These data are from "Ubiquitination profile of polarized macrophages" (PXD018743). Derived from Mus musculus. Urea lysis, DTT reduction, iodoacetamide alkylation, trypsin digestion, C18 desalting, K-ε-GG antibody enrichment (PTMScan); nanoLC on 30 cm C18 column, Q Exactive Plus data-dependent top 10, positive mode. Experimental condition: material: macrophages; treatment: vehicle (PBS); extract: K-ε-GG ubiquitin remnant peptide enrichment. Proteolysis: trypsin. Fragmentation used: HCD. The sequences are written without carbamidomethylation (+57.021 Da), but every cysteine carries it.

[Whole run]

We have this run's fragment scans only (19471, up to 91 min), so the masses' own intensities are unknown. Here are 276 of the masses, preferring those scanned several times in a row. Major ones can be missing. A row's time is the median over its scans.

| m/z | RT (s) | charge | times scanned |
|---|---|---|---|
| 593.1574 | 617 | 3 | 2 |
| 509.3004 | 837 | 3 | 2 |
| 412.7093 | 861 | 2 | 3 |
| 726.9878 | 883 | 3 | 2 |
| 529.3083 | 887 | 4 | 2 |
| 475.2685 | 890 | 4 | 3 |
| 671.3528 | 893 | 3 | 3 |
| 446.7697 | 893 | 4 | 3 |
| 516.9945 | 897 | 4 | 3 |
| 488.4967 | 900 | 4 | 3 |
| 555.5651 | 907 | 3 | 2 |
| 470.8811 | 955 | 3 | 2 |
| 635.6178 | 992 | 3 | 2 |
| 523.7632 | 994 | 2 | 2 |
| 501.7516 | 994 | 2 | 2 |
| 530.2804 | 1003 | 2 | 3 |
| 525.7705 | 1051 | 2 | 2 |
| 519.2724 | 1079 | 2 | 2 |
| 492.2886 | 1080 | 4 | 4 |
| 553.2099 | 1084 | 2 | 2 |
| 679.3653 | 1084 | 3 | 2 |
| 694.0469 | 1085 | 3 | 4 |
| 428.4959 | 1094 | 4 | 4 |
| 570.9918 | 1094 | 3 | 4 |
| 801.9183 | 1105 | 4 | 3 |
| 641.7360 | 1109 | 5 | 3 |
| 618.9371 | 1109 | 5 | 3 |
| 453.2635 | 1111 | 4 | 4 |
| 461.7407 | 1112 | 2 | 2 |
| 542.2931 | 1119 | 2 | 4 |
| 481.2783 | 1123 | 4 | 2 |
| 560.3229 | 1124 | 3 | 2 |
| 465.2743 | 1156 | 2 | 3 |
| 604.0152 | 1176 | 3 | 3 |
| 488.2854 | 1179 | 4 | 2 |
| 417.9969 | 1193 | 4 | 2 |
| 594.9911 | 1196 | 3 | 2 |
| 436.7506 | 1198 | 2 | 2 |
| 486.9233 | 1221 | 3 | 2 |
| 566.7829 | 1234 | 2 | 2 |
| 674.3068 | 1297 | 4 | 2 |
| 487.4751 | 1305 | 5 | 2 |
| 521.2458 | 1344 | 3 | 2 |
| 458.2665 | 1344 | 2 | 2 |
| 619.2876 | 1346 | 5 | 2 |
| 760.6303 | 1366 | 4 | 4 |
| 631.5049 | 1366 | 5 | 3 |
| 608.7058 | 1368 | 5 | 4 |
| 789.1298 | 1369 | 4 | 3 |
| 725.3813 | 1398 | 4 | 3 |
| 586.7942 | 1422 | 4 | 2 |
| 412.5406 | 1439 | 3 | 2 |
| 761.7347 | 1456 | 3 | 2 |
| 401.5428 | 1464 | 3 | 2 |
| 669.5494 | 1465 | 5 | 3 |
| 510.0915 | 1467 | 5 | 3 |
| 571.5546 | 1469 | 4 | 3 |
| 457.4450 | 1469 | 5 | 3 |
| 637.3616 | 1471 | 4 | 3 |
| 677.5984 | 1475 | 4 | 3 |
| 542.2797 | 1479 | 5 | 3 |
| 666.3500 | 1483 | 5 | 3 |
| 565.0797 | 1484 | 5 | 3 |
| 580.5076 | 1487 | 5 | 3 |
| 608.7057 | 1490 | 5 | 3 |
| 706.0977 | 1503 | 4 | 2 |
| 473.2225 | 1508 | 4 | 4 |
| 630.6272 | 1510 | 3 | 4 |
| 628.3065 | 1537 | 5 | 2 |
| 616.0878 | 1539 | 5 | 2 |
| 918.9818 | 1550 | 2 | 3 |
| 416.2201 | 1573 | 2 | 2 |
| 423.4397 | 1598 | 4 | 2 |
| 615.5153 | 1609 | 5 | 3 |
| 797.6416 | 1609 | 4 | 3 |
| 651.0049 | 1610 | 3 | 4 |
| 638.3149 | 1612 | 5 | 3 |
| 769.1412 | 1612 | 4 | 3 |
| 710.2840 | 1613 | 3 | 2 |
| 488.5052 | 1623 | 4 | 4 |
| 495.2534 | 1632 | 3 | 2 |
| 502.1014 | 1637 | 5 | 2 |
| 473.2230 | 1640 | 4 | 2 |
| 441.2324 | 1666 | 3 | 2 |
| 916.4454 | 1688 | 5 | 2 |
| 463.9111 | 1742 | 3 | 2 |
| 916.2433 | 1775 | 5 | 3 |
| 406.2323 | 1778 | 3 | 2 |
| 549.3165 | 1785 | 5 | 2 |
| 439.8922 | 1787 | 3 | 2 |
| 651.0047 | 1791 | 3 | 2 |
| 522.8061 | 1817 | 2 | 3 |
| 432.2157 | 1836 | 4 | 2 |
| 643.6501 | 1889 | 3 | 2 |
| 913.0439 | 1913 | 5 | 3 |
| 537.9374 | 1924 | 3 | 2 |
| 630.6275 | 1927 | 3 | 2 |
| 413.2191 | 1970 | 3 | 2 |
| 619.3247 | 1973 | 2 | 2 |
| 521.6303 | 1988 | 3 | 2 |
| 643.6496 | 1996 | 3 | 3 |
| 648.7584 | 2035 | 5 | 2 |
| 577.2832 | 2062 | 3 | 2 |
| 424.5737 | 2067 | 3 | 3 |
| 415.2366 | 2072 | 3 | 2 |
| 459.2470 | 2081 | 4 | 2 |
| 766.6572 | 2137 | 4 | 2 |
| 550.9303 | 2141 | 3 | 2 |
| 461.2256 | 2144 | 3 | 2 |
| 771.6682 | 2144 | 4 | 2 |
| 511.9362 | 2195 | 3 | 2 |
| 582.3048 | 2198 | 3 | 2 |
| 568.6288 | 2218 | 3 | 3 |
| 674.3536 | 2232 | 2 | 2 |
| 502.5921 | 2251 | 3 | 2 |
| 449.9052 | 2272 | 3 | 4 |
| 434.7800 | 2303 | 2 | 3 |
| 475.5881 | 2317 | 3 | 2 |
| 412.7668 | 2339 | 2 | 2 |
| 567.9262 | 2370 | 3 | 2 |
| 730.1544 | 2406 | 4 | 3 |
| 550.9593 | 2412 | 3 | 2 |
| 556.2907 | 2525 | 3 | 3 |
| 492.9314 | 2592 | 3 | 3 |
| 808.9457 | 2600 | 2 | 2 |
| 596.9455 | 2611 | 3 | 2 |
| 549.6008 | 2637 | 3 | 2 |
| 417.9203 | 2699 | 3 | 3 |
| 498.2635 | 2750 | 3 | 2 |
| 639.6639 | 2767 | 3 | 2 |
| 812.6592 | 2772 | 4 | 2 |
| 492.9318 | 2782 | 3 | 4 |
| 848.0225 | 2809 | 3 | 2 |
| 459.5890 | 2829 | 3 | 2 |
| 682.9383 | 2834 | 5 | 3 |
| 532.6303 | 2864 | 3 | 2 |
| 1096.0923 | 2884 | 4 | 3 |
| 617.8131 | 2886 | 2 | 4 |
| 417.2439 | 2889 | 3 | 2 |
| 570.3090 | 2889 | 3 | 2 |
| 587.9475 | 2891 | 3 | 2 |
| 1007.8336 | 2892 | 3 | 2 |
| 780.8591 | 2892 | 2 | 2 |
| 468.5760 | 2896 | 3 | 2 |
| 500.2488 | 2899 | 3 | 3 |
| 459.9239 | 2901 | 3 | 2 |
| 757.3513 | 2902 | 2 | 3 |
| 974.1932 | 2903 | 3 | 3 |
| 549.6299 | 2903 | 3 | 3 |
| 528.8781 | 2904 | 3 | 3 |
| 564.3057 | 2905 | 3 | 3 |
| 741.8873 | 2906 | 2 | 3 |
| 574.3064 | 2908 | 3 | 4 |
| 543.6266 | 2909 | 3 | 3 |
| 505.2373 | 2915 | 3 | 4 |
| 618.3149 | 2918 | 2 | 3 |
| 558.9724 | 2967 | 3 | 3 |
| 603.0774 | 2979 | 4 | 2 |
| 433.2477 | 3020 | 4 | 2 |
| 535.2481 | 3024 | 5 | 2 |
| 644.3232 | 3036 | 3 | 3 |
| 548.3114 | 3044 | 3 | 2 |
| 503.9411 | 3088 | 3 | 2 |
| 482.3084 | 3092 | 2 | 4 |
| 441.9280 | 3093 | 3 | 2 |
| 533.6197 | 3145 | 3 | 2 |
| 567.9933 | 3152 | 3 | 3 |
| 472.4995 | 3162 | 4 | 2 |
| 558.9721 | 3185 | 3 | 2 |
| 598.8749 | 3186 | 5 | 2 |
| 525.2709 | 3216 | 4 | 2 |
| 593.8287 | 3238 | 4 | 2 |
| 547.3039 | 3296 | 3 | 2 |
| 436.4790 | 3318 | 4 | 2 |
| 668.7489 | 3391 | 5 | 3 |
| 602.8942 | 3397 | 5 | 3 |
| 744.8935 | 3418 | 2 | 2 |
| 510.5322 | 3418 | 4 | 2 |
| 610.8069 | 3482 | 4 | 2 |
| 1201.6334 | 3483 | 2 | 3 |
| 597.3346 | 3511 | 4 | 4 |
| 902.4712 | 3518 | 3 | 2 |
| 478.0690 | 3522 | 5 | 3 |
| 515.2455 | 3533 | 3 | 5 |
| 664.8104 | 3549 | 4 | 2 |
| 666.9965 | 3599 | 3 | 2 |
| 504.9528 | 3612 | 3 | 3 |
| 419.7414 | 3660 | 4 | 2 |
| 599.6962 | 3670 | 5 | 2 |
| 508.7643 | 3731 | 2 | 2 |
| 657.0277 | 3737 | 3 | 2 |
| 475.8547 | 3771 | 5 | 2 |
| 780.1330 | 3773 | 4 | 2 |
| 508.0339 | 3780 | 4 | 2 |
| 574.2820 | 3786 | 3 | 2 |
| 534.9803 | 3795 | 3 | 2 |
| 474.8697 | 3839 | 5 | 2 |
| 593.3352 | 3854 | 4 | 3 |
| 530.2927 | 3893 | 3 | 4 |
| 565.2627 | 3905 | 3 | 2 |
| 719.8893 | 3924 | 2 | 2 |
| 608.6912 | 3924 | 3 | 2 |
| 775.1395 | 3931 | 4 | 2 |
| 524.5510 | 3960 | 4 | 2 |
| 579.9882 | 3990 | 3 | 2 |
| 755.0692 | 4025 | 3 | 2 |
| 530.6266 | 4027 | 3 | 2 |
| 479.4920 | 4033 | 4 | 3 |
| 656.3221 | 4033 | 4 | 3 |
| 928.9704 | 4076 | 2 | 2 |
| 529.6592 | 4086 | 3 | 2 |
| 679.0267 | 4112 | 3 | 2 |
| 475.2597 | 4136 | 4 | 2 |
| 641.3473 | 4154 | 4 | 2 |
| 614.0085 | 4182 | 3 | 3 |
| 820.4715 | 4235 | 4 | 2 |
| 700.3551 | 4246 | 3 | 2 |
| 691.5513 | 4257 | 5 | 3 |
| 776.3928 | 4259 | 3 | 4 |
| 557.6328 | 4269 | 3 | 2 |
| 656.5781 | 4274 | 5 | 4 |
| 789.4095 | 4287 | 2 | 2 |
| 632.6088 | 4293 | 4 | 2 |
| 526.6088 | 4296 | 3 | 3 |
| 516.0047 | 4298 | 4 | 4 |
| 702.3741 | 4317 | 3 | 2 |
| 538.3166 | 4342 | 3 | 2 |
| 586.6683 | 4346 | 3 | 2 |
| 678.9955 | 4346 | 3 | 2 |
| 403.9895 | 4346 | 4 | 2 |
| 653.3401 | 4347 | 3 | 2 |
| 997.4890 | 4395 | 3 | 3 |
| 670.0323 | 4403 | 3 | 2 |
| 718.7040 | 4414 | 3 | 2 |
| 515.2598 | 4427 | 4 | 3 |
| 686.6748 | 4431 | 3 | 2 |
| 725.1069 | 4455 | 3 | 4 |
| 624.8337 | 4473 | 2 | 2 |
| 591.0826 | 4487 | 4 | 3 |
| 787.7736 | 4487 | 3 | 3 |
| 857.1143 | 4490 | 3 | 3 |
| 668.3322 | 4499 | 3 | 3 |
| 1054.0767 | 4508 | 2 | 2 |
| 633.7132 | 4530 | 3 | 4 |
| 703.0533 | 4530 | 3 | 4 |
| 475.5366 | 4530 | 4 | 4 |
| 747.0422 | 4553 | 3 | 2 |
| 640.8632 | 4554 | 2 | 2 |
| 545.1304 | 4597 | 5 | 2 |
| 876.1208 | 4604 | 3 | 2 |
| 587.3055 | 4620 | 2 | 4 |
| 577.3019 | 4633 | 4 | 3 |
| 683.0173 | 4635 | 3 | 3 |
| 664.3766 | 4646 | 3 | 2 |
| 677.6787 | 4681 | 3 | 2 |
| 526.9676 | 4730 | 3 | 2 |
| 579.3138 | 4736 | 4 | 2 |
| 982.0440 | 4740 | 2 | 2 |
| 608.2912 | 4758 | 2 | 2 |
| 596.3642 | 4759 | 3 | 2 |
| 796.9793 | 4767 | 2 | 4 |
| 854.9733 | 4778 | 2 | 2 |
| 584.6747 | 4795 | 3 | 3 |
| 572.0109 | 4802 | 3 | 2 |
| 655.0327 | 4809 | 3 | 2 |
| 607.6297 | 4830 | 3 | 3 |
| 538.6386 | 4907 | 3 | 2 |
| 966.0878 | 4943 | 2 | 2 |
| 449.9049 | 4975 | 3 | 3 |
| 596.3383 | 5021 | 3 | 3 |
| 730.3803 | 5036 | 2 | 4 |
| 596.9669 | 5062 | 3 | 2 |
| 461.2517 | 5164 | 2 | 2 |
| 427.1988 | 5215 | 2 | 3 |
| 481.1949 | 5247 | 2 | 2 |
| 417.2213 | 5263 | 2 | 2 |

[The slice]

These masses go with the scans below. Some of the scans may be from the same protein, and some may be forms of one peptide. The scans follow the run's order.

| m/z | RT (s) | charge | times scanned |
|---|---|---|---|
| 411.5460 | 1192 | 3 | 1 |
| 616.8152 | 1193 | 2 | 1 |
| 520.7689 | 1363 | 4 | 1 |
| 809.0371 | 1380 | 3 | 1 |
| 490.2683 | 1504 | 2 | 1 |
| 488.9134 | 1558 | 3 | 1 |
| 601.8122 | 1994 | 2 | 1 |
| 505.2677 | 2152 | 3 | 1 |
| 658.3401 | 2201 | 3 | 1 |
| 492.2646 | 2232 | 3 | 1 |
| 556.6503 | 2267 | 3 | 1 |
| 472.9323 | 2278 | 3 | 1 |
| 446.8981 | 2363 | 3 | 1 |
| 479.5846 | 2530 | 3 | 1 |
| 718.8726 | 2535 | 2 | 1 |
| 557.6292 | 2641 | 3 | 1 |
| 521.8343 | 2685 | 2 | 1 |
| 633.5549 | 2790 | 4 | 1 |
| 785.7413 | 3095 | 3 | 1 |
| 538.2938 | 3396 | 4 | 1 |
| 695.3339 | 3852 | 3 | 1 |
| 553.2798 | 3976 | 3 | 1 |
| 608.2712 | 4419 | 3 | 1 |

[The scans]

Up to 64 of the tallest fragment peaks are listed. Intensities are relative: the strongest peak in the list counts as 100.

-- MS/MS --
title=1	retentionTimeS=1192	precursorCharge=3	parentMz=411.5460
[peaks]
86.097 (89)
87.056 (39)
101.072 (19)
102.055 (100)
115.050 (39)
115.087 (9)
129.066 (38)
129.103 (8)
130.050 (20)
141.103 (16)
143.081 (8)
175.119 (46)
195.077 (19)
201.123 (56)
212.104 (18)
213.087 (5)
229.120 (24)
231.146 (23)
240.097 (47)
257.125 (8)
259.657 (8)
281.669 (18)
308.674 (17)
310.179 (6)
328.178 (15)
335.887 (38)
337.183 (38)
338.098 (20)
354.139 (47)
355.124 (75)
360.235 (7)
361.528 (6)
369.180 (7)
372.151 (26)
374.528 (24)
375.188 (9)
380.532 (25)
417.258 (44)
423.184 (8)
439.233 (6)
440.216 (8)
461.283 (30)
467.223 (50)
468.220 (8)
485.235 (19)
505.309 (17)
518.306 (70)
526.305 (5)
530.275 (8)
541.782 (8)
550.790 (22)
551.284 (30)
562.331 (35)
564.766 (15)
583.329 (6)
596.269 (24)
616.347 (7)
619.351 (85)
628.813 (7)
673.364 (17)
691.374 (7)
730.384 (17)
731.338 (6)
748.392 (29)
Marked peaks:
m/z 175.119: y1 +R
m/z 417.258: y2 +K[GG]
m/z 518.306: y3 +T
m/z 259.657: y3^2+
m/z 619.351: y4 +T
m/z 310.179: y4^2+
m/z 748.392: y5 +E
m/z 257.125: b2 +QQ
m/z 372.151: b3 +D
m/z 485.235: b4 +L
m/z 730.384: y5-H2O
m/z 240.097: b2-NH3
m/z 354.139: b3-H2O
m/z 355.124: b3-NH3
m/z 467.223: b4-H2O
m/z 596.269: b5-H2O
m/z 101.072: a1
m/z 201.123: internal DL-CO
m/z 229.120: internal DL
m/z 86.097: immonium L/I
m/z 102.055: immonium E
Proposed peptide: QQDLETTK[GG]R
Certainty: 0.99

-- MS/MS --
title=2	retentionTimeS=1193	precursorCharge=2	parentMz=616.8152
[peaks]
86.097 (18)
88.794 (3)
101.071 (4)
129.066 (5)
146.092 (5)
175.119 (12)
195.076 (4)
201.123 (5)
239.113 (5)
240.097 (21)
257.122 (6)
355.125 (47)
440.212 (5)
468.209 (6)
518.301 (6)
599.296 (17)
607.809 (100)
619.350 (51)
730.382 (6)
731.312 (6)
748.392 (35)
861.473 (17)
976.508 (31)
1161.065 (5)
The same neutral mass as scan 1, at another charge and at about the same time. Recurring here: scan 1's b2, y1, y3, y4 and y5.
Marked peaks:
m/z 175.119: y1 +R
m/z 518.301: y3 +TK[GG]
m/z 619.350: y4 +T
m/z 748.392: y5 +E
m/z 861.473: y6 +L
m/z 976.508: y7 +D
m/z 257.122: b2 +QQ
m/z 730.382: y5-H2O
m/z 239.113: b2-H2O
m/z 240.097: b2-NH3
m/z 355.125: b3-NH3
m/z 468.209: b4-NH3
m/z 101.071: a1
m/z 607.809: parent-H2O^2+
m/z 86.097: immonium L/I
Proposed peptide: QQDLETTK[GG]R
Certainty: 0.99

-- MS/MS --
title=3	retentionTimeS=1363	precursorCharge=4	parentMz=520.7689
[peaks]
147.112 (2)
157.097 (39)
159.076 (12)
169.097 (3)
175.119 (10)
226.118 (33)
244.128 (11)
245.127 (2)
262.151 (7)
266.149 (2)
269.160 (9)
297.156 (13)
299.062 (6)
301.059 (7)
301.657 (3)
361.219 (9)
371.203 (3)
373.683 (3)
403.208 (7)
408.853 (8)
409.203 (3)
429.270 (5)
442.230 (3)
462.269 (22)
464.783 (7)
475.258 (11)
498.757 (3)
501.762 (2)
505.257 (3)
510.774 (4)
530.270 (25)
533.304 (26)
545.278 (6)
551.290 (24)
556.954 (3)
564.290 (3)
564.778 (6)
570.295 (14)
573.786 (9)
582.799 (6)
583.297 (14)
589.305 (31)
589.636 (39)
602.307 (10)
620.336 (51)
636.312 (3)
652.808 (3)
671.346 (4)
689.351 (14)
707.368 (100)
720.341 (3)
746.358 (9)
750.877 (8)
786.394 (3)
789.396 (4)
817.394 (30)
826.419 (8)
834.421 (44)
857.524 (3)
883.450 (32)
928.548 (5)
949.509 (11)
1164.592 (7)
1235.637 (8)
Marked peaks:
m/z 175.119: y1 +R
m/z 262.151: y2 +S
m/z 361.219: y3 +V
m/z 462.269: y4 +T
m/z 533.304: y5 +A
m/z 620.336: y6 +S
m/z 707.368: y7 +S
m/z 949.509: y8 +K[GG]
m/z 475.258: y8^2+
m/z 510.774: y9^2+ +A
m/z 1164.592: y11 +SG
m/z 582.799: y11^2+
m/z 1235.637: y12 +A
m/z 750.877: y14^2+ +HQ
m/z 786.394: y15^2+ +A
m/z 556.954: y16^3+ +P
m/z 883.450: y17^2+ +P
m/z 589.305: y17^3+
m/z 157.097: b2 +GV
m/z 244.128: b3 +S
m/z 245.127: y2-NH3
m/z 689.351: y7-H2O
m/z 501.762: y9-H2O^2+
m/z 826.419: y16-NH3^2+
m/z 226.118: b3-H2O
m/z 297.156: b4-H2O
m/z 159.076: internal SA
m/z 169.097: internal AP
m/z 266.149: internal APP
m/z 371.203: internal GAK[GG]
m/z 403.208: internal PPAH
m/z 602.307: internal PPAHQA
m/z 589.636: y17^3+ M+1
Proposed peptide: GVSAPPAHQASGAK[GG]SSATVSR
Certainty: 0.99

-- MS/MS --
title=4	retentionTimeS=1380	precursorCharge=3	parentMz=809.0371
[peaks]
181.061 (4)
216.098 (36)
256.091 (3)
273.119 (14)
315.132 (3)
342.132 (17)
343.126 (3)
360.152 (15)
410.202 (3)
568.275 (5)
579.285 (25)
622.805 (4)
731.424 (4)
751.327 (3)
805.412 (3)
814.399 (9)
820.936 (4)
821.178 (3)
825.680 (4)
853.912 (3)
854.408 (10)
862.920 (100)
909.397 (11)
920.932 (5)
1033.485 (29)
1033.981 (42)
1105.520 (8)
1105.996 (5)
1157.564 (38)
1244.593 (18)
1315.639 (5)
Marked peaks:
m/z 1157.564: y9
m/z 579.285: y9^2+
m/z 1244.593: y10 +S
m/z 622.805: y10^2+
m/z 1315.639: y11 +A
m/z 814.399: y14^2+ +PSQ
m/z 862.920: y15^2+ +P
m/z 1033.485: y18^2+ +PED
m/z 1105.520: y20^2+ +GS
m/z 216.098: b2 +SQ
m/z 273.119: b3 +G
m/z 360.152: b4 +S
m/z 853.912: y15-H2O^2+
m/z 854.408: y15-NH3^2+
m/z 256.091: b3-NH3
m/z 343.126: b4-NH3
m/z 342.132: internal PED
m/z 410.202: internal PPSQ
m/z 568.275: internal PPSQAS
m/z 1033.981: y18^2+ M+1
Proposed peptide: SQGSPEDPPSQASPGSNK[GG]QQER
Certainty: 0.90

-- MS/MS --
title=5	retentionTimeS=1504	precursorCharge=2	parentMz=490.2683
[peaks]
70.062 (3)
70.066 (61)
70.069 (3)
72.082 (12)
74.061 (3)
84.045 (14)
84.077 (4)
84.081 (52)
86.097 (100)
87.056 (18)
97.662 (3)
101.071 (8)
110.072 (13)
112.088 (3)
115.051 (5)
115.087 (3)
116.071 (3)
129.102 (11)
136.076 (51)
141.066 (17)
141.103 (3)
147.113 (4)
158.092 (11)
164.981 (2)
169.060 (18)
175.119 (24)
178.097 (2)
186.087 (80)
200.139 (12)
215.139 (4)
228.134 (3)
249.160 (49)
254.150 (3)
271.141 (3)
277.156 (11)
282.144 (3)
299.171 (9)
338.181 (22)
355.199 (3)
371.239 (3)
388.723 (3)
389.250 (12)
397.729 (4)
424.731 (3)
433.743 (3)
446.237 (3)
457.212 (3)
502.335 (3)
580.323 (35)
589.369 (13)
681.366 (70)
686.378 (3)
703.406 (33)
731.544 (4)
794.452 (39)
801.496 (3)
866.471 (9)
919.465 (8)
Marked peaks:
m/z 175.119: y1 +R
m/z 338.181: y2 +Y
m/z 580.323: y3 +K[GG]
m/z 681.366: y4 +T
m/z 794.452: y5 +L
m/z 397.729: y5^2+
m/z 186.087: b2 +AN
m/z 299.171: b3 +L
m/z 388.723: y5-H2O^2+
m/z 446.237: y6-NH3^2+
m/z 169.060: b2-NH3
m/z 282.144: b3-NH3
m/z 158.092: a2
m/z 200.139: internal NL-CO
m/z 215.139: internal LT
m/z 228.134: internal NL
m/z 74.061: immonium T
m/z 86.097: immonium L/I
m/z 87.056: immonium N
m/z 112.088: immonium R-NH3
m/z 136.076: immonium Y
Proposed peptide: ANLTK[GG]YR
Certainty: 0.99

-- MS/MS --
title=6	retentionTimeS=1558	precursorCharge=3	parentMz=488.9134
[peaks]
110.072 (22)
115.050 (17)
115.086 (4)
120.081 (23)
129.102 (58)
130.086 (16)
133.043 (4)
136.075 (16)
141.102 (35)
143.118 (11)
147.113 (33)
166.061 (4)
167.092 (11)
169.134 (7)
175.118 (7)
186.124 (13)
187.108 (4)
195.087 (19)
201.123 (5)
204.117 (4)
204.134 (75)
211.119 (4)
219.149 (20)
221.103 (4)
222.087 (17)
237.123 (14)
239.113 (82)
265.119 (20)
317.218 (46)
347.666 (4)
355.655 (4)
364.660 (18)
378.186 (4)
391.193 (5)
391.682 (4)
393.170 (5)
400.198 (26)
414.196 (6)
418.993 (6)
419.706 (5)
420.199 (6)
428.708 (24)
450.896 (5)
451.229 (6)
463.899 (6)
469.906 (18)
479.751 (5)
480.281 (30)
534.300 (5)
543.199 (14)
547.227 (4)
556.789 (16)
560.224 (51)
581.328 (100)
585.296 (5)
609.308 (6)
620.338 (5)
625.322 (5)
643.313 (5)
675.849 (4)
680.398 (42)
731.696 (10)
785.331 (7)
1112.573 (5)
Marked peaks:
m/z 147.113: y1 +K
m/z 204.134: y2 +G
m/z 317.218: y3 +L
m/z 480.281: y4 +Y
m/z 581.328: y5 +T
m/z 680.398: y6 +V
m/z 239.113: b2 +TH
m/z 543.199: b5 +SGC
m/z 785.331: b6 +K[GG]
m/z 393.170: b6^2+
m/z 129.102: y1-H2O
m/z 130.086: y1-NH3
m/z 186.124: y2-H2O
m/z 187.108: y2-NH3
m/z 221.103: b2-H2O
m/z 211.119: a2
m/z 201.123: internal VT
m/z 237.123: internal TY-CO
m/z 265.119: internal TY
m/z 547.227: internal SGCK[GG]
m/z 110.072: immonium H
m/z 133.043: immonium C(cam)
m/z 136.075: immonium Y
Proposed peptide: THSGCK[GG]VTYLGK
Certainty: 0.99

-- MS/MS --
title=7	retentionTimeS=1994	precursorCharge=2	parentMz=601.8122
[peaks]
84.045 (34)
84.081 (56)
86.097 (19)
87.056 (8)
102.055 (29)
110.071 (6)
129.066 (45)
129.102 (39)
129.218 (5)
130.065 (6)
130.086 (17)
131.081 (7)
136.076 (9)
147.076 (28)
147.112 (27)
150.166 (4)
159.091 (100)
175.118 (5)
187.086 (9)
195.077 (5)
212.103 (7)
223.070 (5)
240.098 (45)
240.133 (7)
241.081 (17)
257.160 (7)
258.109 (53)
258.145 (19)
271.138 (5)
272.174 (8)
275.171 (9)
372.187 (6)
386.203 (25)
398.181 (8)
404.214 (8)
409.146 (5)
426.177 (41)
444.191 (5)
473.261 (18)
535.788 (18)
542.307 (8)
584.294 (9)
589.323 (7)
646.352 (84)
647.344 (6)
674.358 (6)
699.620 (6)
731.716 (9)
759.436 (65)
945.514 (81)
Marked peaks:
m/z 147.112: y1 +K
m/z 275.171: y2 +Q
m/z 404.214: y3 +E
m/z 646.352: y4 +K[GG]
m/z 759.436: y5 +L
m/z 945.514: y6 +W
m/z 473.261: y6^2+
m/z 258.109: b2 +EQ
m/z 444.191: b3 +W
m/z 129.102: y1-H2O
m/z 130.086: y1-NH3
m/z 257.160: y2-H2O
m/z 258.145: y2-NH3
m/z 386.203: y3-H2O
m/z 240.098: b2-H2O
m/z 241.081: b2-NH3
m/z 426.177: b3-H2O
m/z 102.055: a1
m/z 372.187: internal K[GG]E
m/z 542.307: internal WLK[GG]
m/z 84.045: immonium E-H2O
m/z 84.081: immonium K-NH3
m/z 86.097: immonium L/I
m/z 159.091: immonium W
Proposed peptide: EQWLK[GG]EQK
Certainty: 0.99

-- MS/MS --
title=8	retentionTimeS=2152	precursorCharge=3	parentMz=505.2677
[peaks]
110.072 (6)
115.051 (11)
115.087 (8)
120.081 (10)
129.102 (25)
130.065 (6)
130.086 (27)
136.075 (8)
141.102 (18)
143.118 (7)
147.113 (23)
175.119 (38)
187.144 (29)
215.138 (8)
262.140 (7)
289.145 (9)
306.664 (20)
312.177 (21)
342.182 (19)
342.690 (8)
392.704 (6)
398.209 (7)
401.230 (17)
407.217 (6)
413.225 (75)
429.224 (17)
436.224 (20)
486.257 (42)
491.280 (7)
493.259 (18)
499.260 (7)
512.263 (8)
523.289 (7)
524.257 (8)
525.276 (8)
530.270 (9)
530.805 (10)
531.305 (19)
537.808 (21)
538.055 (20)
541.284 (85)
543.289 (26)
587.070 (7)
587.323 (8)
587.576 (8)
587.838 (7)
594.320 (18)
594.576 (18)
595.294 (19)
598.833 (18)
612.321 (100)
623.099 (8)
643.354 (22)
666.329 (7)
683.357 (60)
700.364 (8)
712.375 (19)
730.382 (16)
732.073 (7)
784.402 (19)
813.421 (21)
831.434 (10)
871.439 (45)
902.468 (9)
Marked peaks:
m/z 175.119: y1 +R
m/z 312.177: y2 +H
m/z 413.225: y3 +T
m/z 541.284: y4 +Q
m/z 612.321: y5 +A
m/z 306.664: y5^2+
m/z 683.357: y6 +A
m/z 342.182: y6^2+
m/z 784.402: y7 +T
m/z 392.704: y7^2+
m/z 871.439: y8 +S
m/z 436.224: y8^2+
m/z 543.289: y10^2+ +TL
m/z 429.224: b2 +K[GG]W
m/z 530.270: b3 +T
m/z 643.354: b4 +L
m/z 730.382: b5 +S
m/z 831.434: b6 +T
m/z 902.468: b7 +A
m/z 524.257: y4-NH3
m/z 262.140: y4-H2O^2+
m/z 595.294: y5-NH3
m/z 666.329: y6-NH3
m/z 512.263: b3-H2O
m/z 712.375: b5-H2O
m/z 813.421: b6-H2O
m/z 407.217: b6-H2O^2+
m/z 401.230: a2
m/z 499.260: parent-H2O^3+
m/z 187.144: internal TL-CO
m/z 215.138: internal TL
m/z 110.072: immonium H
Proposed peptide: K[GG]WTLSTAAQTHR
Certainty: 0.99

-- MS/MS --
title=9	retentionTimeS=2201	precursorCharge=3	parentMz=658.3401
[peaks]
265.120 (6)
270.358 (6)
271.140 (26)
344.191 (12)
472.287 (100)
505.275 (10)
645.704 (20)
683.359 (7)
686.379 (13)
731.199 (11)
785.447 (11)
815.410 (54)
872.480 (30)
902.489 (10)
Marked peaks:
m/z 472.287: y4
m/z 686.379: y6 +VD
m/z 785.447: y7 +V
m/z 872.480: y8 +S
m/z 505.275: y9^2+ +H
m/z 683.359: y12^2+ +VQE
m/z 815.410: y14^2+ +TY
m/z 344.191: b2 +TK[GG]
Proposed peptide: TK[GG]TYVQEHSVVDPVTR
Certainty: 0.90

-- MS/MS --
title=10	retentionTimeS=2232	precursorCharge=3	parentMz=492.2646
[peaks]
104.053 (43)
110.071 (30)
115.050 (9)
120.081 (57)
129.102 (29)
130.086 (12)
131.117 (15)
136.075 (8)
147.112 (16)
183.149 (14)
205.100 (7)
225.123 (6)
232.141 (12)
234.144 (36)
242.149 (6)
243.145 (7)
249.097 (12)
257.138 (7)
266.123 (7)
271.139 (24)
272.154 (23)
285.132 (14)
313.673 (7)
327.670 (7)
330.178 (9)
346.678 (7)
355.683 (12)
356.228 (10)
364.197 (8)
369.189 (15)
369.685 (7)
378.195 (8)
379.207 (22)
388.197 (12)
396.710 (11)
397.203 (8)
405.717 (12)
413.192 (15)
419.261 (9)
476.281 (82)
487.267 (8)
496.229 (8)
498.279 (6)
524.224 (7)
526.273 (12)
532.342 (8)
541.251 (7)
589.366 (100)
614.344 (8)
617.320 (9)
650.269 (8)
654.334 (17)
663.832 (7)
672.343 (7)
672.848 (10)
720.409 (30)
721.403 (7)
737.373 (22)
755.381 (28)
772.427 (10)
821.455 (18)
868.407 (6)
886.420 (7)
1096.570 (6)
Marked peaks:
m/z 147.112: y1 +K
m/z 234.144: y2 +S
m/z 476.281: y3 +K[GG]
m/z 589.366: y4 +L
m/z 720.409: y5 +M
m/z 821.455: y6 +T
m/z 1096.570: y8 +FQ
m/z 617.320: y9^2+ +H
m/z 242.149: b2 +LQ
m/z 379.207: b3 +H
m/z 526.273: b4 +F
m/z 654.334: b5 +Q
m/z 327.670: b5^2+
m/z 755.381: b6 +T
m/z 378.195: b6^2+
m/z 886.420: b7 +M
m/z 129.102: y1-H2O
m/z 130.086: y1-NH3
m/z 672.343: y10-H2O^2+
m/z 225.123: b2-NH3
m/z 737.373: b6-H2O
m/z 369.189: b6-H2O^2+
m/z 369.685: b6-NH3^2+
m/z 868.407: b7-H2O
m/z 498.279: a4
m/z 257.138: internal HF-CO
m/z 266.123: internal QH
m/z 285.132: internal HF
m/z 330.178: internal K[GG]S
m/z 356.228: internal LK[GG]
m/z 413.192: internal QHF
m/z 487.267: internal MLK[GG]
m/z 541.251: internal QHFQ
m/z 104.053: immonium M
m/z 110.071: immonium H
m/z 120.081: immonium F
m/z 672.848: y10-H2O^2+ M+1
Proposed peptide: LQHFQTMLK[GG]SK
Certainty: 0.99

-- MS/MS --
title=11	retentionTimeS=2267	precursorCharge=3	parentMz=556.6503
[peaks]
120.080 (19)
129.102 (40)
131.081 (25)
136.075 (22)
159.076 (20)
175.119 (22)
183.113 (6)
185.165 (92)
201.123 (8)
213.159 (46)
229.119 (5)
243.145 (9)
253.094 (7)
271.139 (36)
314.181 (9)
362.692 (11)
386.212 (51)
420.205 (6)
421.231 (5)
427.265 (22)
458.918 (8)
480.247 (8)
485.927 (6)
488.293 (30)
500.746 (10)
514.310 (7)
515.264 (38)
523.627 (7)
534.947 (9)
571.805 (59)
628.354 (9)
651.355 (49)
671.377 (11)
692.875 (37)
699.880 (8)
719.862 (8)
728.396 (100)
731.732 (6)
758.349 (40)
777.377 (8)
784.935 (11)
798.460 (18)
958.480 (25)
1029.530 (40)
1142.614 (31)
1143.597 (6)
Marked peaks:
m/z 175.119: y1 +R
m/z 386.212: y3 +PN
m/z 514.310: y4 +K
m/z 628.354: y5 +N
m/z 798.460: y7 +GL
m/z 958.480: y8 +C
m/z 1029.530: y9 +A
m/z 515.264: y9^2+
m/z 1142.614: y10 +L
m/z 571.805: y10^2+
m/z 692.875: y11^2+ +K[GG]
m/z 728.396: y12^2+ +A
m/z 784.935: y13^2+ +L
m/z 523.627: y13^3+
m/z 213.159: b2 +VL
m/z 185.165: a2
m/z 243.145: internal NK
m/z 314.181: internal AK[GG]
m/z 427.265: internal LAK[GG]
Proposed peptide: VLAK[GG]LACGLNKPNR
Certainty: 0.99

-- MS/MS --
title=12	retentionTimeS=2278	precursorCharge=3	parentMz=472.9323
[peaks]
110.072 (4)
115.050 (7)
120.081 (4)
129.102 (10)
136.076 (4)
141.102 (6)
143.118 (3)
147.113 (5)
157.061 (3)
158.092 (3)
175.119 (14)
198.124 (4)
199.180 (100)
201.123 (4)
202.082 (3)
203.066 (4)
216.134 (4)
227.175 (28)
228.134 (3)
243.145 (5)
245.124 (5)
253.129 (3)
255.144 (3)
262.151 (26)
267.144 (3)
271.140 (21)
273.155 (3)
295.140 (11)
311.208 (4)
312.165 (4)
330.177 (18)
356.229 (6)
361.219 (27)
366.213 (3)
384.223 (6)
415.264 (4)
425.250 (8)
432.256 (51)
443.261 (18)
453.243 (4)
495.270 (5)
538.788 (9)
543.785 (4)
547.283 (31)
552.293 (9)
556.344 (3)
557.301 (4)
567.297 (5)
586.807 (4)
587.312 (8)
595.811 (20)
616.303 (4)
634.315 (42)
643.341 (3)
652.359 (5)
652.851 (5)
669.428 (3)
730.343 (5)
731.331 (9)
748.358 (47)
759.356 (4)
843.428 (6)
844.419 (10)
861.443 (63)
Marked peaks:
m/z 175.119: y1 +R
m/z 262.151: y2 +S
m/z 361.219: y3 +V
m/z 432.256: y4 +A
m/z 547.283: y5 +D
m/z 634.315: y6 +S
m/z 748.358: y7 +N
m/z 861.443: y8 +L
m/z 552.293: y9^2+ +K[GG]
m/z 595.811: y10^2+ +S
m/z 227.175: b2 +LL
m/z 556.344: b4 +SK[GG]
m/z 669.428: b5 +L
m/z 158.092: y1-NH3
m/z 245.124: y2-NH3
m/z 616.303: y6-H2O
m/z 730.343: y7-H2O
m/z 731.331: y7-NH3
m/z 843.428: y8-H2O
m/z 844.419: y8-NH3
m/z 543.785: y9-NH3^2+
m/z 586.807: y10-H2O^2+
m/z 643.341: y11-H2O^2+
m/z 199.180: a2
m/z 201.123: internal LS
m/z 202.082: internal NS
m/z 203.066: internal SD
m/z 228.134: internal LN
m/z 312.165: internal SK[GG]-H2O
m/z 330.177: internal SK[GG]
m/z 356.229: internal K[GG]L
m/z 425.250: internal LSK[GG]-H2O
m/z 443.261: internal LSK[GG]
m/z 557.301: internal SK[GG]LN
Proposed peptide: LLSK[GG]LNSDAVSR
Certainty: 0.99

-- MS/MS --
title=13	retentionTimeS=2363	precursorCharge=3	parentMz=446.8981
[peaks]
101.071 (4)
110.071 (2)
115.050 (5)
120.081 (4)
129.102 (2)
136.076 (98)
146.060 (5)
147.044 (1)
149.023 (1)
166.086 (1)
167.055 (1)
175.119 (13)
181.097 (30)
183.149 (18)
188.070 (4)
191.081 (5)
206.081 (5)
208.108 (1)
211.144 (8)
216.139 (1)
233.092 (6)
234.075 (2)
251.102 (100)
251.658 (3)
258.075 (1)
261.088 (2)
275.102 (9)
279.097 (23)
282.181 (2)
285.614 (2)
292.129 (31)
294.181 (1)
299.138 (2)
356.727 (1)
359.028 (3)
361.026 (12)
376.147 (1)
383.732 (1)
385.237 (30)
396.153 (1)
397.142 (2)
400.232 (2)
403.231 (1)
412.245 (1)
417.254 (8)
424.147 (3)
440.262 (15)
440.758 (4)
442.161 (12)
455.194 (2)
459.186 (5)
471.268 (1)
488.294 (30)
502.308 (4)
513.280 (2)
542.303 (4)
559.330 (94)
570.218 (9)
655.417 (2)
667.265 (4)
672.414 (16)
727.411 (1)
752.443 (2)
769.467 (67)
Marked peaks:
m/z 175.119: y1 +R
m/z 417.254: y2 +K[GG]
m/z 488.294: y3 +A
m/z 559.330: y4 +A
m/z 672.414: y5 +L
m/z 769.467: y6 +P
m/z 385.237: y6^2+
m/z 279.097: b2 +DY
m/z 442.161: b3 +Y
m/z 570.218: b4 +Q
m/z 667.265: b5 +P
m/z 400.232: y2-NH3
m/z 471.268: y3-NH3
m/z 542.303: y4-NH3
m/z 752.443: y6-NH3
m/z 261.088: b2-H2O
m/z 424.147: b3-H2O
m/z 251.102: a2
m/z 183.149: internal PL-CO
m/z 211.144: internal PL
m/z 282.181: internal PLA
m/z 292.129: internal YQ
m/z 455.194: internal YYQ
m/z 101.071: immonium Q
m/z 136.076: immonium Y
Proposed peptide: DYYQPLAAK[GG]R
Certainty: 0.99

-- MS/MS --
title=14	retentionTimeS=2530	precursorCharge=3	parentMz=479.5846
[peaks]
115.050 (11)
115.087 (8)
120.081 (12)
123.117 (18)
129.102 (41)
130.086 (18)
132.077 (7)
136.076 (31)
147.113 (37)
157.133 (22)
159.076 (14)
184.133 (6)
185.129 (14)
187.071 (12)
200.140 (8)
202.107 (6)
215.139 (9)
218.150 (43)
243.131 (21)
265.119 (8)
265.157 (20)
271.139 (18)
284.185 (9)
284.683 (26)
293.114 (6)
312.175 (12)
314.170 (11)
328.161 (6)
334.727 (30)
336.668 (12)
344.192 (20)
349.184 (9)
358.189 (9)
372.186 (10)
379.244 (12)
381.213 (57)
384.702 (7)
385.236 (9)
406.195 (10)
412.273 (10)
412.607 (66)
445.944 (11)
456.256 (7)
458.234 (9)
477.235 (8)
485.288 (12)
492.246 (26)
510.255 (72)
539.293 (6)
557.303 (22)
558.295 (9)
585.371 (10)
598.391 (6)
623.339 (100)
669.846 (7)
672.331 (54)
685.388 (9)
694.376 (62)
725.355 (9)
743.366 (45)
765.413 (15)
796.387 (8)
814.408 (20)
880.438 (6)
Marked peaks:
m/z 147.113: y1 +K
m/z 218.150: y2 +A
m/z 381.213: y3 +Y
m/z 510.255: y4 +E
m/z 623.339: y5 +L
m/z 312.175: y5^2+
m/z 694.376: y6 +A
m/z 765.413: y7 +A
m/z 880.438: y8 +D
m/z 344.192: b2 +TK[GG]
m/z 458.234: b4 +GG
m/z 557.303: b5 +V
m/z 672.331: b6 +D
m/z 336.668: b6^2+
m/z 743.366: b7 +A
m/z 372.186: b7^2+
m/z 814.408: b8 +A
m/z 129.102: y1-H2O
m/z 130.086: y1-NH3
m/z 200.140: y2-H2O
m/z 492.246: y4-H2O
m/z 539.293: b5-H2O
m/z 725.355: b7-H2O
m/z 796.387: b8-H2O
m/z 115.050: internal GG
m/z 157.133: internal AL-CO
m/z 159.076: internal DA-CO
m/z 185.129: internal AL
m/z 187.071: internal DA
m/z 215.139: internal LE-CO
m/z 243.131: internal LE
m/z 265.119: internal EY-CO
m/z 293.114: internal EY
m/z 314.170: internal ALE
m/z 406.195: internal LEY
m/z 456.256: internal K[GG]GGV
m/z 477.235: internal ALEY
m/z 136.076: immonium Y
Proposed peptide: TK[GG]GGVDAALEYAK
Certainty: 0.99

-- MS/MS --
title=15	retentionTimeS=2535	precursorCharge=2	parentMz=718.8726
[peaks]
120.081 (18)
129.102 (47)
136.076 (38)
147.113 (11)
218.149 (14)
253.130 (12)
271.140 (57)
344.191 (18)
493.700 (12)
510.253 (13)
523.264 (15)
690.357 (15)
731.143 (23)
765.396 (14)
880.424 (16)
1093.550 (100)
Same neutral mass as scan 14, in a different charge state and at about the same time. The peaks in common include that scan's b2, y1, y2 and y4.
Marked peaks:
m/z 147.113: y1 +K
m/z 218.149: y2 +A
m/z 510.253: y4 +EY
m/z 1093.550: y11
m/z 344.191: b2 +TK[GG]
m/z 129.102: y1-H2O
m/z 136.076: immonium Y
Proposed peptide: TK[GG]GGVDAALEYAK
Certainty: 0.90

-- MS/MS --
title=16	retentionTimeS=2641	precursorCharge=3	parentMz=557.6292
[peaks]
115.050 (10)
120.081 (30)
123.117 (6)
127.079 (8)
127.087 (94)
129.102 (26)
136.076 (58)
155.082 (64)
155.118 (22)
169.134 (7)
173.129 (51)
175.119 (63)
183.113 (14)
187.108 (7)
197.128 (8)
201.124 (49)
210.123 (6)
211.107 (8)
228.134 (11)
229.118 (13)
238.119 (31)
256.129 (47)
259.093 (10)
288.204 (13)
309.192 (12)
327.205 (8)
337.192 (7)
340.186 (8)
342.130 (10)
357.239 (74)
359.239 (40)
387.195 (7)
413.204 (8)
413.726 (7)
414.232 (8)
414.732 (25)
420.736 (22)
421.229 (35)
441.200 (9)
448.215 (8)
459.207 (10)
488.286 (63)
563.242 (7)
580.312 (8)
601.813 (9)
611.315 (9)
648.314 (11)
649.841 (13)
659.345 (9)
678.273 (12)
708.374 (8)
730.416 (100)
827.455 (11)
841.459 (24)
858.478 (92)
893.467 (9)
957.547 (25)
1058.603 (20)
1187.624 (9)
Marked peaks:
m/z 175.119: y1 +R
m/z 288.204: y2 +I
m/z 359.239: y3 +A
m/z 488.286: y4 +E
m/z 730.416: y5 +K[GG]
m/z 858.478: y6 +Q
m/z 957.547: y7 +V
m/z 1058.603: y8 +T
m/z 1187.624: y9 +E
m/z 708.374: y11^2+ +VE
m/z 155.082: b2 +GP
m/z 256.129: b3 +T
m/z 841.459: y6-NH3
m/z 420.736: y6-H2O^2+
m/z 421.229: y6-NH3^2+
m/z 649.841: y10-H2O^2+
m/z 238.119: b3-H2O
m/z 337.192: b4-H2O
m/z 648.314: b11-NH3^2+
m/z 127.087: a2
m/z 228.134: a3
m/z 173.129: internal TV-CO
m/z 183.113: internal TV-H2O
m/z 201.124: internal TV
m/z 211.107: internal VE-H2O
m/z 229.118: internal VE
m/z 259.093: internal EE
m/z 459.207: internal TVEE
Proposed peptide: GPTVEETVQK[GG]EAIR
Certainty: 0.99

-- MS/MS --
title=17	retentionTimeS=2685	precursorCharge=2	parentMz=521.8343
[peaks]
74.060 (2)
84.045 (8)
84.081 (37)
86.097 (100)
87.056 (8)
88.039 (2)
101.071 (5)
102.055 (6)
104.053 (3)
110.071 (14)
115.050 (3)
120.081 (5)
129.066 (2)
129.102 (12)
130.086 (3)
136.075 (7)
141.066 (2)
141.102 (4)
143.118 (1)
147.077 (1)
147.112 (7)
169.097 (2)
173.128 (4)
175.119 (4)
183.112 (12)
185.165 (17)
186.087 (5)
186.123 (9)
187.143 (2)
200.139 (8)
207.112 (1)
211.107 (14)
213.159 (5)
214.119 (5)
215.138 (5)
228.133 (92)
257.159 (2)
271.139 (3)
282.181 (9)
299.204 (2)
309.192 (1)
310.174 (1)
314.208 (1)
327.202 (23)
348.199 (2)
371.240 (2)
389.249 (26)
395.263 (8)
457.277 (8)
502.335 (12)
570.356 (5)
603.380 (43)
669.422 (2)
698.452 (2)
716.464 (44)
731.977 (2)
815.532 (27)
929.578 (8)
Marked peaks:
m/z 147.112: y1 +K
m/z 389.249: y2 +K[GG]
m/z 502.335: y3 +L
m/z 603.380: y4 +T
m/z 716.464: y5 +L
m/z 815.532: y6 +V
m/z 929.578: y7 +N
m/z 228.133: b2 +LN
m/z 327.202: b3 +V
m/z 129.102: y1-H2O
m/z 130.086: y1-NH3
m/z 371.240: y2-H2O
m/z 698.452: y5-H2O
m/z 211.107: b2-NH3
m/z 309.192: b3-H2O
m/z 310.174: b3-NH3
m/z 200.139: a2
m/z 299.204: a3
m/z 185.165: internal VL-CO
m/z 186.123: internal NV-CO
m/z 187.143: internal LT-CO
m/z 213.159: internal VL
m/z 214.119: internal NV
m/z 215.138: internal LT
m/z 314.208: internal VLT
m/z 457.277: internal TLK[GG]
m/z 570.356: internal LTLK[GG]
m/z 74.060: immonium T
m/z 84.081: immonium K-NH3
m/z 86.097: immonium L/I
m/z 87.056: immonium N
Proposed peptide: LNVLTLK[GG]K
Certainty: 0.99

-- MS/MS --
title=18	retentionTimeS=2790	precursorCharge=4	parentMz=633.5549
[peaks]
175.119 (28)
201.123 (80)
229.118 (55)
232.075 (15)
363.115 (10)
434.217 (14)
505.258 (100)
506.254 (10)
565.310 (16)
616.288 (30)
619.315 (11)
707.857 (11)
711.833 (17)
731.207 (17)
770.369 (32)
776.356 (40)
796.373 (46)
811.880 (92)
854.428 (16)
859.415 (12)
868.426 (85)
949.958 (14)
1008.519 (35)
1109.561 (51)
Marked peaks:
m/z 175.119: y1 +R
m/z 434.217: y3 +CV
m/z 505.258: y4 +A
m/z 796.373: y6 +YQ
m/z 1109.561: y9 +EAL
m/z 711.833: b12^2+
m/z 776.356: b13^2+ +E
m/z 811.880: b14^2+ +A
m/z 868.426: b15^2+ +L
m/z 949.958: b16^2+ +Y
m/z 616.288: y5-NH3
m/z 859.415: b15-H2O^2+
m/z 232.075: internal AC
Proposed peptide: SREEAQAK[GG]AHEAEALYQACVR
Certainty: 0.90

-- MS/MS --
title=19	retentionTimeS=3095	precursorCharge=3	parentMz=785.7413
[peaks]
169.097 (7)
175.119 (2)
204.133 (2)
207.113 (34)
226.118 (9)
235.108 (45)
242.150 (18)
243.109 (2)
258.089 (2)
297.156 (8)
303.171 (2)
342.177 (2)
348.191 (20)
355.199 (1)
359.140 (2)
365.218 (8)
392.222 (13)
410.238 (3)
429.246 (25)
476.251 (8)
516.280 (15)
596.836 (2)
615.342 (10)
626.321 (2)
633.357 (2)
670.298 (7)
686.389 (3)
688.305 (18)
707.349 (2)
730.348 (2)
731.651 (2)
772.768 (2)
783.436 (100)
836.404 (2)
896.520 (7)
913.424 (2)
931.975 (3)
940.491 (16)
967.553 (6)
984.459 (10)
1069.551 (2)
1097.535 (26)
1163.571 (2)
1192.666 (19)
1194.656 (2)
Marked peaks:
m/z 204.133: y2 +GK
m/z 429.246: y4 +PQ
m/z 516.280: y5 +S
m/z 615.342: y6 +V
m/z 686.389: y7 +A
m/z 783.436: y8 +P
m/z 392.222: y8^2+
m/z 896.520: y9 +I
m/z 967.553: y10 +A
m/z 1192.666: y12 +PQ
m/z 596.836: y12^2+
m/z 940.491: y17^2+
m/z 235.108: b2 +SF
m/z 348.191: b3 +L
m/z 476.251: b4 +Q
m/z 1163.571: b9
m/z 730.348: b12^2+ +PQA
m/z 931.975: y17-NH3^2+
m/z 207.113: a2
m/z 169.097: internal PA
m/z 226.118: internal QP
m/z 242.150: internal LQ
m/z 258.089: internal PC
m/z 297.156: internal PQA
m/z 355.199: internal PAVS
m/z 359.140: internal PCT
m/z 410.238: internal PQAI
m/z 688.305: internal PCTSK[GG]
Proposed peptide: SFLQPCTSK[GG]PQAIPAVSPQGK
Certainty: 0.99

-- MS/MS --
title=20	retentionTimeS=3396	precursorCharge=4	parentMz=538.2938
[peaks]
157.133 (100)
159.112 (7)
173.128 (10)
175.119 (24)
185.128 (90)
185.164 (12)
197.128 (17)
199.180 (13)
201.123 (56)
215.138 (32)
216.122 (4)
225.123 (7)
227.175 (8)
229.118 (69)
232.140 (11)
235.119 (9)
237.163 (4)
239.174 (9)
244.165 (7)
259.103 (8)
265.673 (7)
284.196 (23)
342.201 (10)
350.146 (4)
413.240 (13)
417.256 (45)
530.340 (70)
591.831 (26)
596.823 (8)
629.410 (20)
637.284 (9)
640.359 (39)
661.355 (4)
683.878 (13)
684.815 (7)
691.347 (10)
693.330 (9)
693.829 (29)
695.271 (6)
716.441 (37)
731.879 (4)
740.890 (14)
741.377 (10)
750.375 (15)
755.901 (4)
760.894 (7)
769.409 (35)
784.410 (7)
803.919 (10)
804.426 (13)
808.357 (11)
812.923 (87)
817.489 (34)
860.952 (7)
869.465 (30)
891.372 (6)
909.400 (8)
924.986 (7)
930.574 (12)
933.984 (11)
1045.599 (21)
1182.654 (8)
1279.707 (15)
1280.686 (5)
Marked peaks:
m/z 175.119: y1 +R
m/z 417.256: y2 +K[GG]
m/z 530.340: y3 +L
m/z 265.673: y3^2+
m/z 629.410: y4 +V
m/z 716.441: y5 +S
m/z 817.489: y6 +T
m/z 930.574: y7 +I
m/z 1045.599: y8 +D
m/z 1182.654: y9 +H
m/z 591.831: y9^2+
m/z 1279.707: y10 +P
m/z 640.359: y10^2+
m/z 683.878: y11^2+ +S
m/z 740.890: y12^2+ +N
m/z 769.409: y13^2+ +G
m/z 812.923: y14^2+ +S
m/z 869.465: y15^2+ +L
m/z 933.984: y16^2+ +E
m/z 185.128: b2 +AL
m/z 284.196: b3 +V
m/z 413.240: b4 +E
m/z 760.894: y13-NH3^2+
m/z 803.919: y14-H2O^2+
m/z 860.952: y15-NH3^2+
m/z 924.986: y16-H2O^2+
m/z 157.133: a2
m/z 173.128: internal LS-CO
m/z 197.128: internal IT-H2O
m/z 201.123: internal LS
m/z 215.138: internal IT
m/z 229.118: internal VE
m/z 235.119: internal PH
m/z 259.103: internal SGN
m/z 342.201: internal LVE
m/z 350.146: internal PHD
m/z 804.426: y14-H2O^2+ M+1
Proposed peptide: ALVELSGNSPHDITSVLK[GG]R
Certainty: 0.99

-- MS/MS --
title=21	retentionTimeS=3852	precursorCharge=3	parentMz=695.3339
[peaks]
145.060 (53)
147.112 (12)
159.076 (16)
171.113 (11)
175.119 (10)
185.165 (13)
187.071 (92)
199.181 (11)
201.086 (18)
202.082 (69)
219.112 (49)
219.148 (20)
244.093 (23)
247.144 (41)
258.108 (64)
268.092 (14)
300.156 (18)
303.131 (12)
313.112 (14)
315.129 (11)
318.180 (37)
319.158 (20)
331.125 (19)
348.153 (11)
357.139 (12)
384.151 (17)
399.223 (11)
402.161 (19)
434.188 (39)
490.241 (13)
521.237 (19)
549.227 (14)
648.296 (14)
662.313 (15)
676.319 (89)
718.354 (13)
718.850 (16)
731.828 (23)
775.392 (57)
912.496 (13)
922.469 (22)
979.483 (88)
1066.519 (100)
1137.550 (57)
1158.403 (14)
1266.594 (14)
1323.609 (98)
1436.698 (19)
Marked peaks:
m/z 147.112: y1 +K
m/z 319.158: y3 +GD
m/z 434.188: y4 +D
m/z 676.319: y5 +K[GG]
m/z 775.392: y6 +V
m/z 922.469: y7 +F
m/z 979.483: y8 +G
m/z 490.241: y8^2+
m/z 1066.519: y9 +S
m/z 1137.550: y10 +A
m/z 1266.594: y11 +E
m/z 1323.609: y12 +G
m/z 662.313: y12^2+
m/z 1436.698: y13 +L
m/z 718.850: y13^2+
m/z 145.060: b2 +SG
m/z 202.082: b3 +G
m/z 331.125: b4 +E
m/z 402.161: b5 +A
m/z 549.227: b6 +F
m/z 648.296: b7 +V
m/z 313.112: b4-H2O
m/z 384.151: b5-H2O
m/z 303.131: a4
m/z 521.237: a6
m/z 159.076: internal AS
m/z 171.113: internal LG
m/z 187.071: internal GE
m/z 201.086: internal EA
m/z 219.112: internal AF
m/z 219.148: internal FV-CO
m/z 244.093: internal GGE
m/z 247.144: internal FV
m/z 258.108: internal GEA
m/z 300.156: internal LGE
m/z 315.129: internal GGEA
m/z 318.180: internal AFV
m/z 348.153: internal EAF
m/z 399.223: internal VLGE
Proposed peptide: SGGEAFVLGEASGFVK[GG]DGDK
Certainty: 0.99

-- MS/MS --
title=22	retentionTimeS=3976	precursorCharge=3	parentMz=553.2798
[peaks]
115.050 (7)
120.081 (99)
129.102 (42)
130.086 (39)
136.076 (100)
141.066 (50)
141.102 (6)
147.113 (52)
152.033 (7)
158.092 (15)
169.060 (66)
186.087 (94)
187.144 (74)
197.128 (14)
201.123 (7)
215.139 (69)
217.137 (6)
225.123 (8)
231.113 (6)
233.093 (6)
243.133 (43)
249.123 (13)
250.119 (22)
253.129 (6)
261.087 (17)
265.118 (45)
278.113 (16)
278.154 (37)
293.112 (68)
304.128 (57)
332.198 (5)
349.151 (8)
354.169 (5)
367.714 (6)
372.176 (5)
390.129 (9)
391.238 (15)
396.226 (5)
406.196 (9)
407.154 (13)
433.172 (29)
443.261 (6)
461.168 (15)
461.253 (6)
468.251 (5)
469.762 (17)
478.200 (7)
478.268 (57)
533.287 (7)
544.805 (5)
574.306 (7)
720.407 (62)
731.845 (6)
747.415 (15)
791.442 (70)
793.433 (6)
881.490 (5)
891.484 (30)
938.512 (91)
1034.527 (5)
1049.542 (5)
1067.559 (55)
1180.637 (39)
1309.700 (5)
Marked peaks:
m/z 147.113: y1 +K
m/z 278.154: y2 +M
m/z 391.238: y3 +I
m/z 478.268: y4 +S
m/z 720.407: y5 +K[GG]
m/z 791.442: y6 +A
m/z 396.226: y6^2+
m/z 938.512: y7 +F
m/z 469.762: y7^2+
m/z 1067.559: y8 +E
m/z 1180.637: y9 +L
m/z 186.087: b2 +AN
m/z 349.151: b3 +Y
m/z 478.200: b4 +E
m/z 129.102: y1-H2O
m/z 130.086: y1-NH3
m/z 461.253: y7-NH3^2+
m/z 1049.542: y8-H2O
m/z 169.060: b2-NH3
m/z 461.168: b4-NH3
m/z 158.092: a2
m/z 201.123: internal SI
m/z 215.139: internal EL-CO
m/z 225.123: internal EL-H2O
m/z 243.133: internal EL
m/z 250.119: internal NY-CO
m/z 265.118: internal YE-CO
m/z 278.113: internal NY
m/z 293.112: internal YE
m/z 354.169: internal ELE-H2O
m/z 372.176: internal ELE
m/z 406.196: internal YEL
m/z 407.154: internal NYE
m/z 443.261: internal K[GG]SI
m/z 120.081: immonium F
m/z 136.076: immonium Y
Proposed peptide: ANYELEFAK[GG]SIMK
Certainty: 0.99

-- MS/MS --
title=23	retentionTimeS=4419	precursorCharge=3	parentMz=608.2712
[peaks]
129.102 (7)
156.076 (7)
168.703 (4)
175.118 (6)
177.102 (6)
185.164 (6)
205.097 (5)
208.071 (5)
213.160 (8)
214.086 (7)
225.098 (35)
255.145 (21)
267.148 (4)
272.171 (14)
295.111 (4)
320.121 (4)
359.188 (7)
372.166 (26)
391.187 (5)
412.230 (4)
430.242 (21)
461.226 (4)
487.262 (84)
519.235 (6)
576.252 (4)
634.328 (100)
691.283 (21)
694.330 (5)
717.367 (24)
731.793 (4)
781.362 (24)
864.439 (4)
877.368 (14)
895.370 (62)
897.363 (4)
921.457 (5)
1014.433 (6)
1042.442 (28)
Marked peaks:
m/z 175.118: y1 +R
m/z 272.171: y2 +P
m/z 430.242: y4 +GT
m/z 487.262: y5 +G
m/z 634.328: y6 +F
m/z 781.362: y7 +M[Oxidation]
m/z 391.187: y7^2+
m/z 225.098: b2 +SH
m/z 372.166: b3 +F
m/z 519.235: b4 +F
m/z 576.252: b5 +G
m/z 691.283: b6 +D
m/z 895.370: b8 +FG
m/z 1042.442: b9 +F
m/z 255.145: y2-NH3
m/z 412.230: y4-H2O
m/z 717.367: y7-CH4SO
m/z 359.188: y7-CH4SO^2+
m/z 864.439: y8-CH4SO
m/z 921.457: y9-CH4SO
m/z 877.368: b8-H2O
m/z 177.102: internal FG-CO
m/z 205.097: internal FG
m/z 295.111: internal FM[Oxidation]
m/z 320.121: internal FGD
Proposed peptide: SHFFGDFGFM[Oxidation]FGGTPR
Certainty: 0.99

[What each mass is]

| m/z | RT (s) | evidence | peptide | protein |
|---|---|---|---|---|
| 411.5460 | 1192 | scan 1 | QQDLETTK[GG]R | Gmip |
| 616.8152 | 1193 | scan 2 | QQDLETTK[GG]R | Gmip |
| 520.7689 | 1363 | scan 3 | GVSAPPAHQASGAK[GG]SSATVSR | Snx18 |
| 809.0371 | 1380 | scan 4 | SQGSPEDPPSQASPGSNK[GG]QQER | Gmip |
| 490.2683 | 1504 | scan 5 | ANLTK[GG]YR | Polh |
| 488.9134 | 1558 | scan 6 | THSGCK[GG]VTYLGK | Pid1 |
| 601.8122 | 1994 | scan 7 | EQWLK[GG]EQK | Gmip |
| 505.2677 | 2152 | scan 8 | K[GG]WTLSTAAQTHR | Gmip |
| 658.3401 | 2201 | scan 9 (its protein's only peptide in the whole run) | TK[GG]TYVQEHSVVDPVTR | Prelid3b (rests on one peptide) |
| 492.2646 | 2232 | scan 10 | LQHFQTMLK[GG]SK | Pid1 |
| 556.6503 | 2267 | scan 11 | VLAK[GG]LACGLNKPNR | Polh |
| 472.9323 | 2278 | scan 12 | LLSK[GG]LNSDAVSR | Gmip |
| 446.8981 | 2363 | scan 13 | DYYQPLAAK[GG]R | Gmip |
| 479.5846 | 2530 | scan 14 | TK[GG]GGVDAALEYAK | Gmip |
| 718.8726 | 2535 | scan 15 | TK[GG]GGVDAALEYAK | Gmip |
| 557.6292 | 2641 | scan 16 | GPTVEETVQK[GG]EAIR | Polh |
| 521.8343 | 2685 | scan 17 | LNVLTLK[GG]K | Pid1 |
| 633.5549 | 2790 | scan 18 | SREEAQAK[GG]AHEAEALYQACVR | Gmip |
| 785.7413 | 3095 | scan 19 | SFLQPCTSK[GG]PQAIPAVSPQGK | Polh |
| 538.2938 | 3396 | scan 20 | ALVELSGNSPHDITSVLK[GG]R | Gmip |
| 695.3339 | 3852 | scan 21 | SGGEAFVLGEASGFVK[GG]DGDK | Snx18 |
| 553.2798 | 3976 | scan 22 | ANYELEFAK[GG]SIMK | Gmip |
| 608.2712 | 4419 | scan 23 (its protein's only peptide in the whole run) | SHFFGDFGFM[Oxidation]FGGTPR | Dnajb11 (rests on one peptide) |

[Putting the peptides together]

- Scans 1, 2, 4, 7, 8, 12, 13, 14, 15, 18, 20 and 22: 10 peptides of GEM-interacting protein (Gmip, Q6PGG2). These scans cover residues 94-106, 123-135, 180-189, 201-208, 235-256, 260-280, 286-294, 483-494, 606-624 and 944-955 of its 971 residues.
- Scans 3 and 21: 2 peptides of Sorting nexin (Snx18, Q8C788). These scans cover residues 198-218 and 229-248 of its 615 residues.
- Scans 5, 11, 16 and 19: 4 peptides of DNA polymerase eta (Polh, Q9JJN0). These scans cover residues 87-93, 153-166, 220-233 and 643-663 of its 694 residues.
- Scans 6, 10 and 17: 3 peptides of PTB-containing, cubilin and LRP1-interacting protein (Pid1, Q3UBG2). These scans cover residues 9-27 and 54-65 of its 217 residues.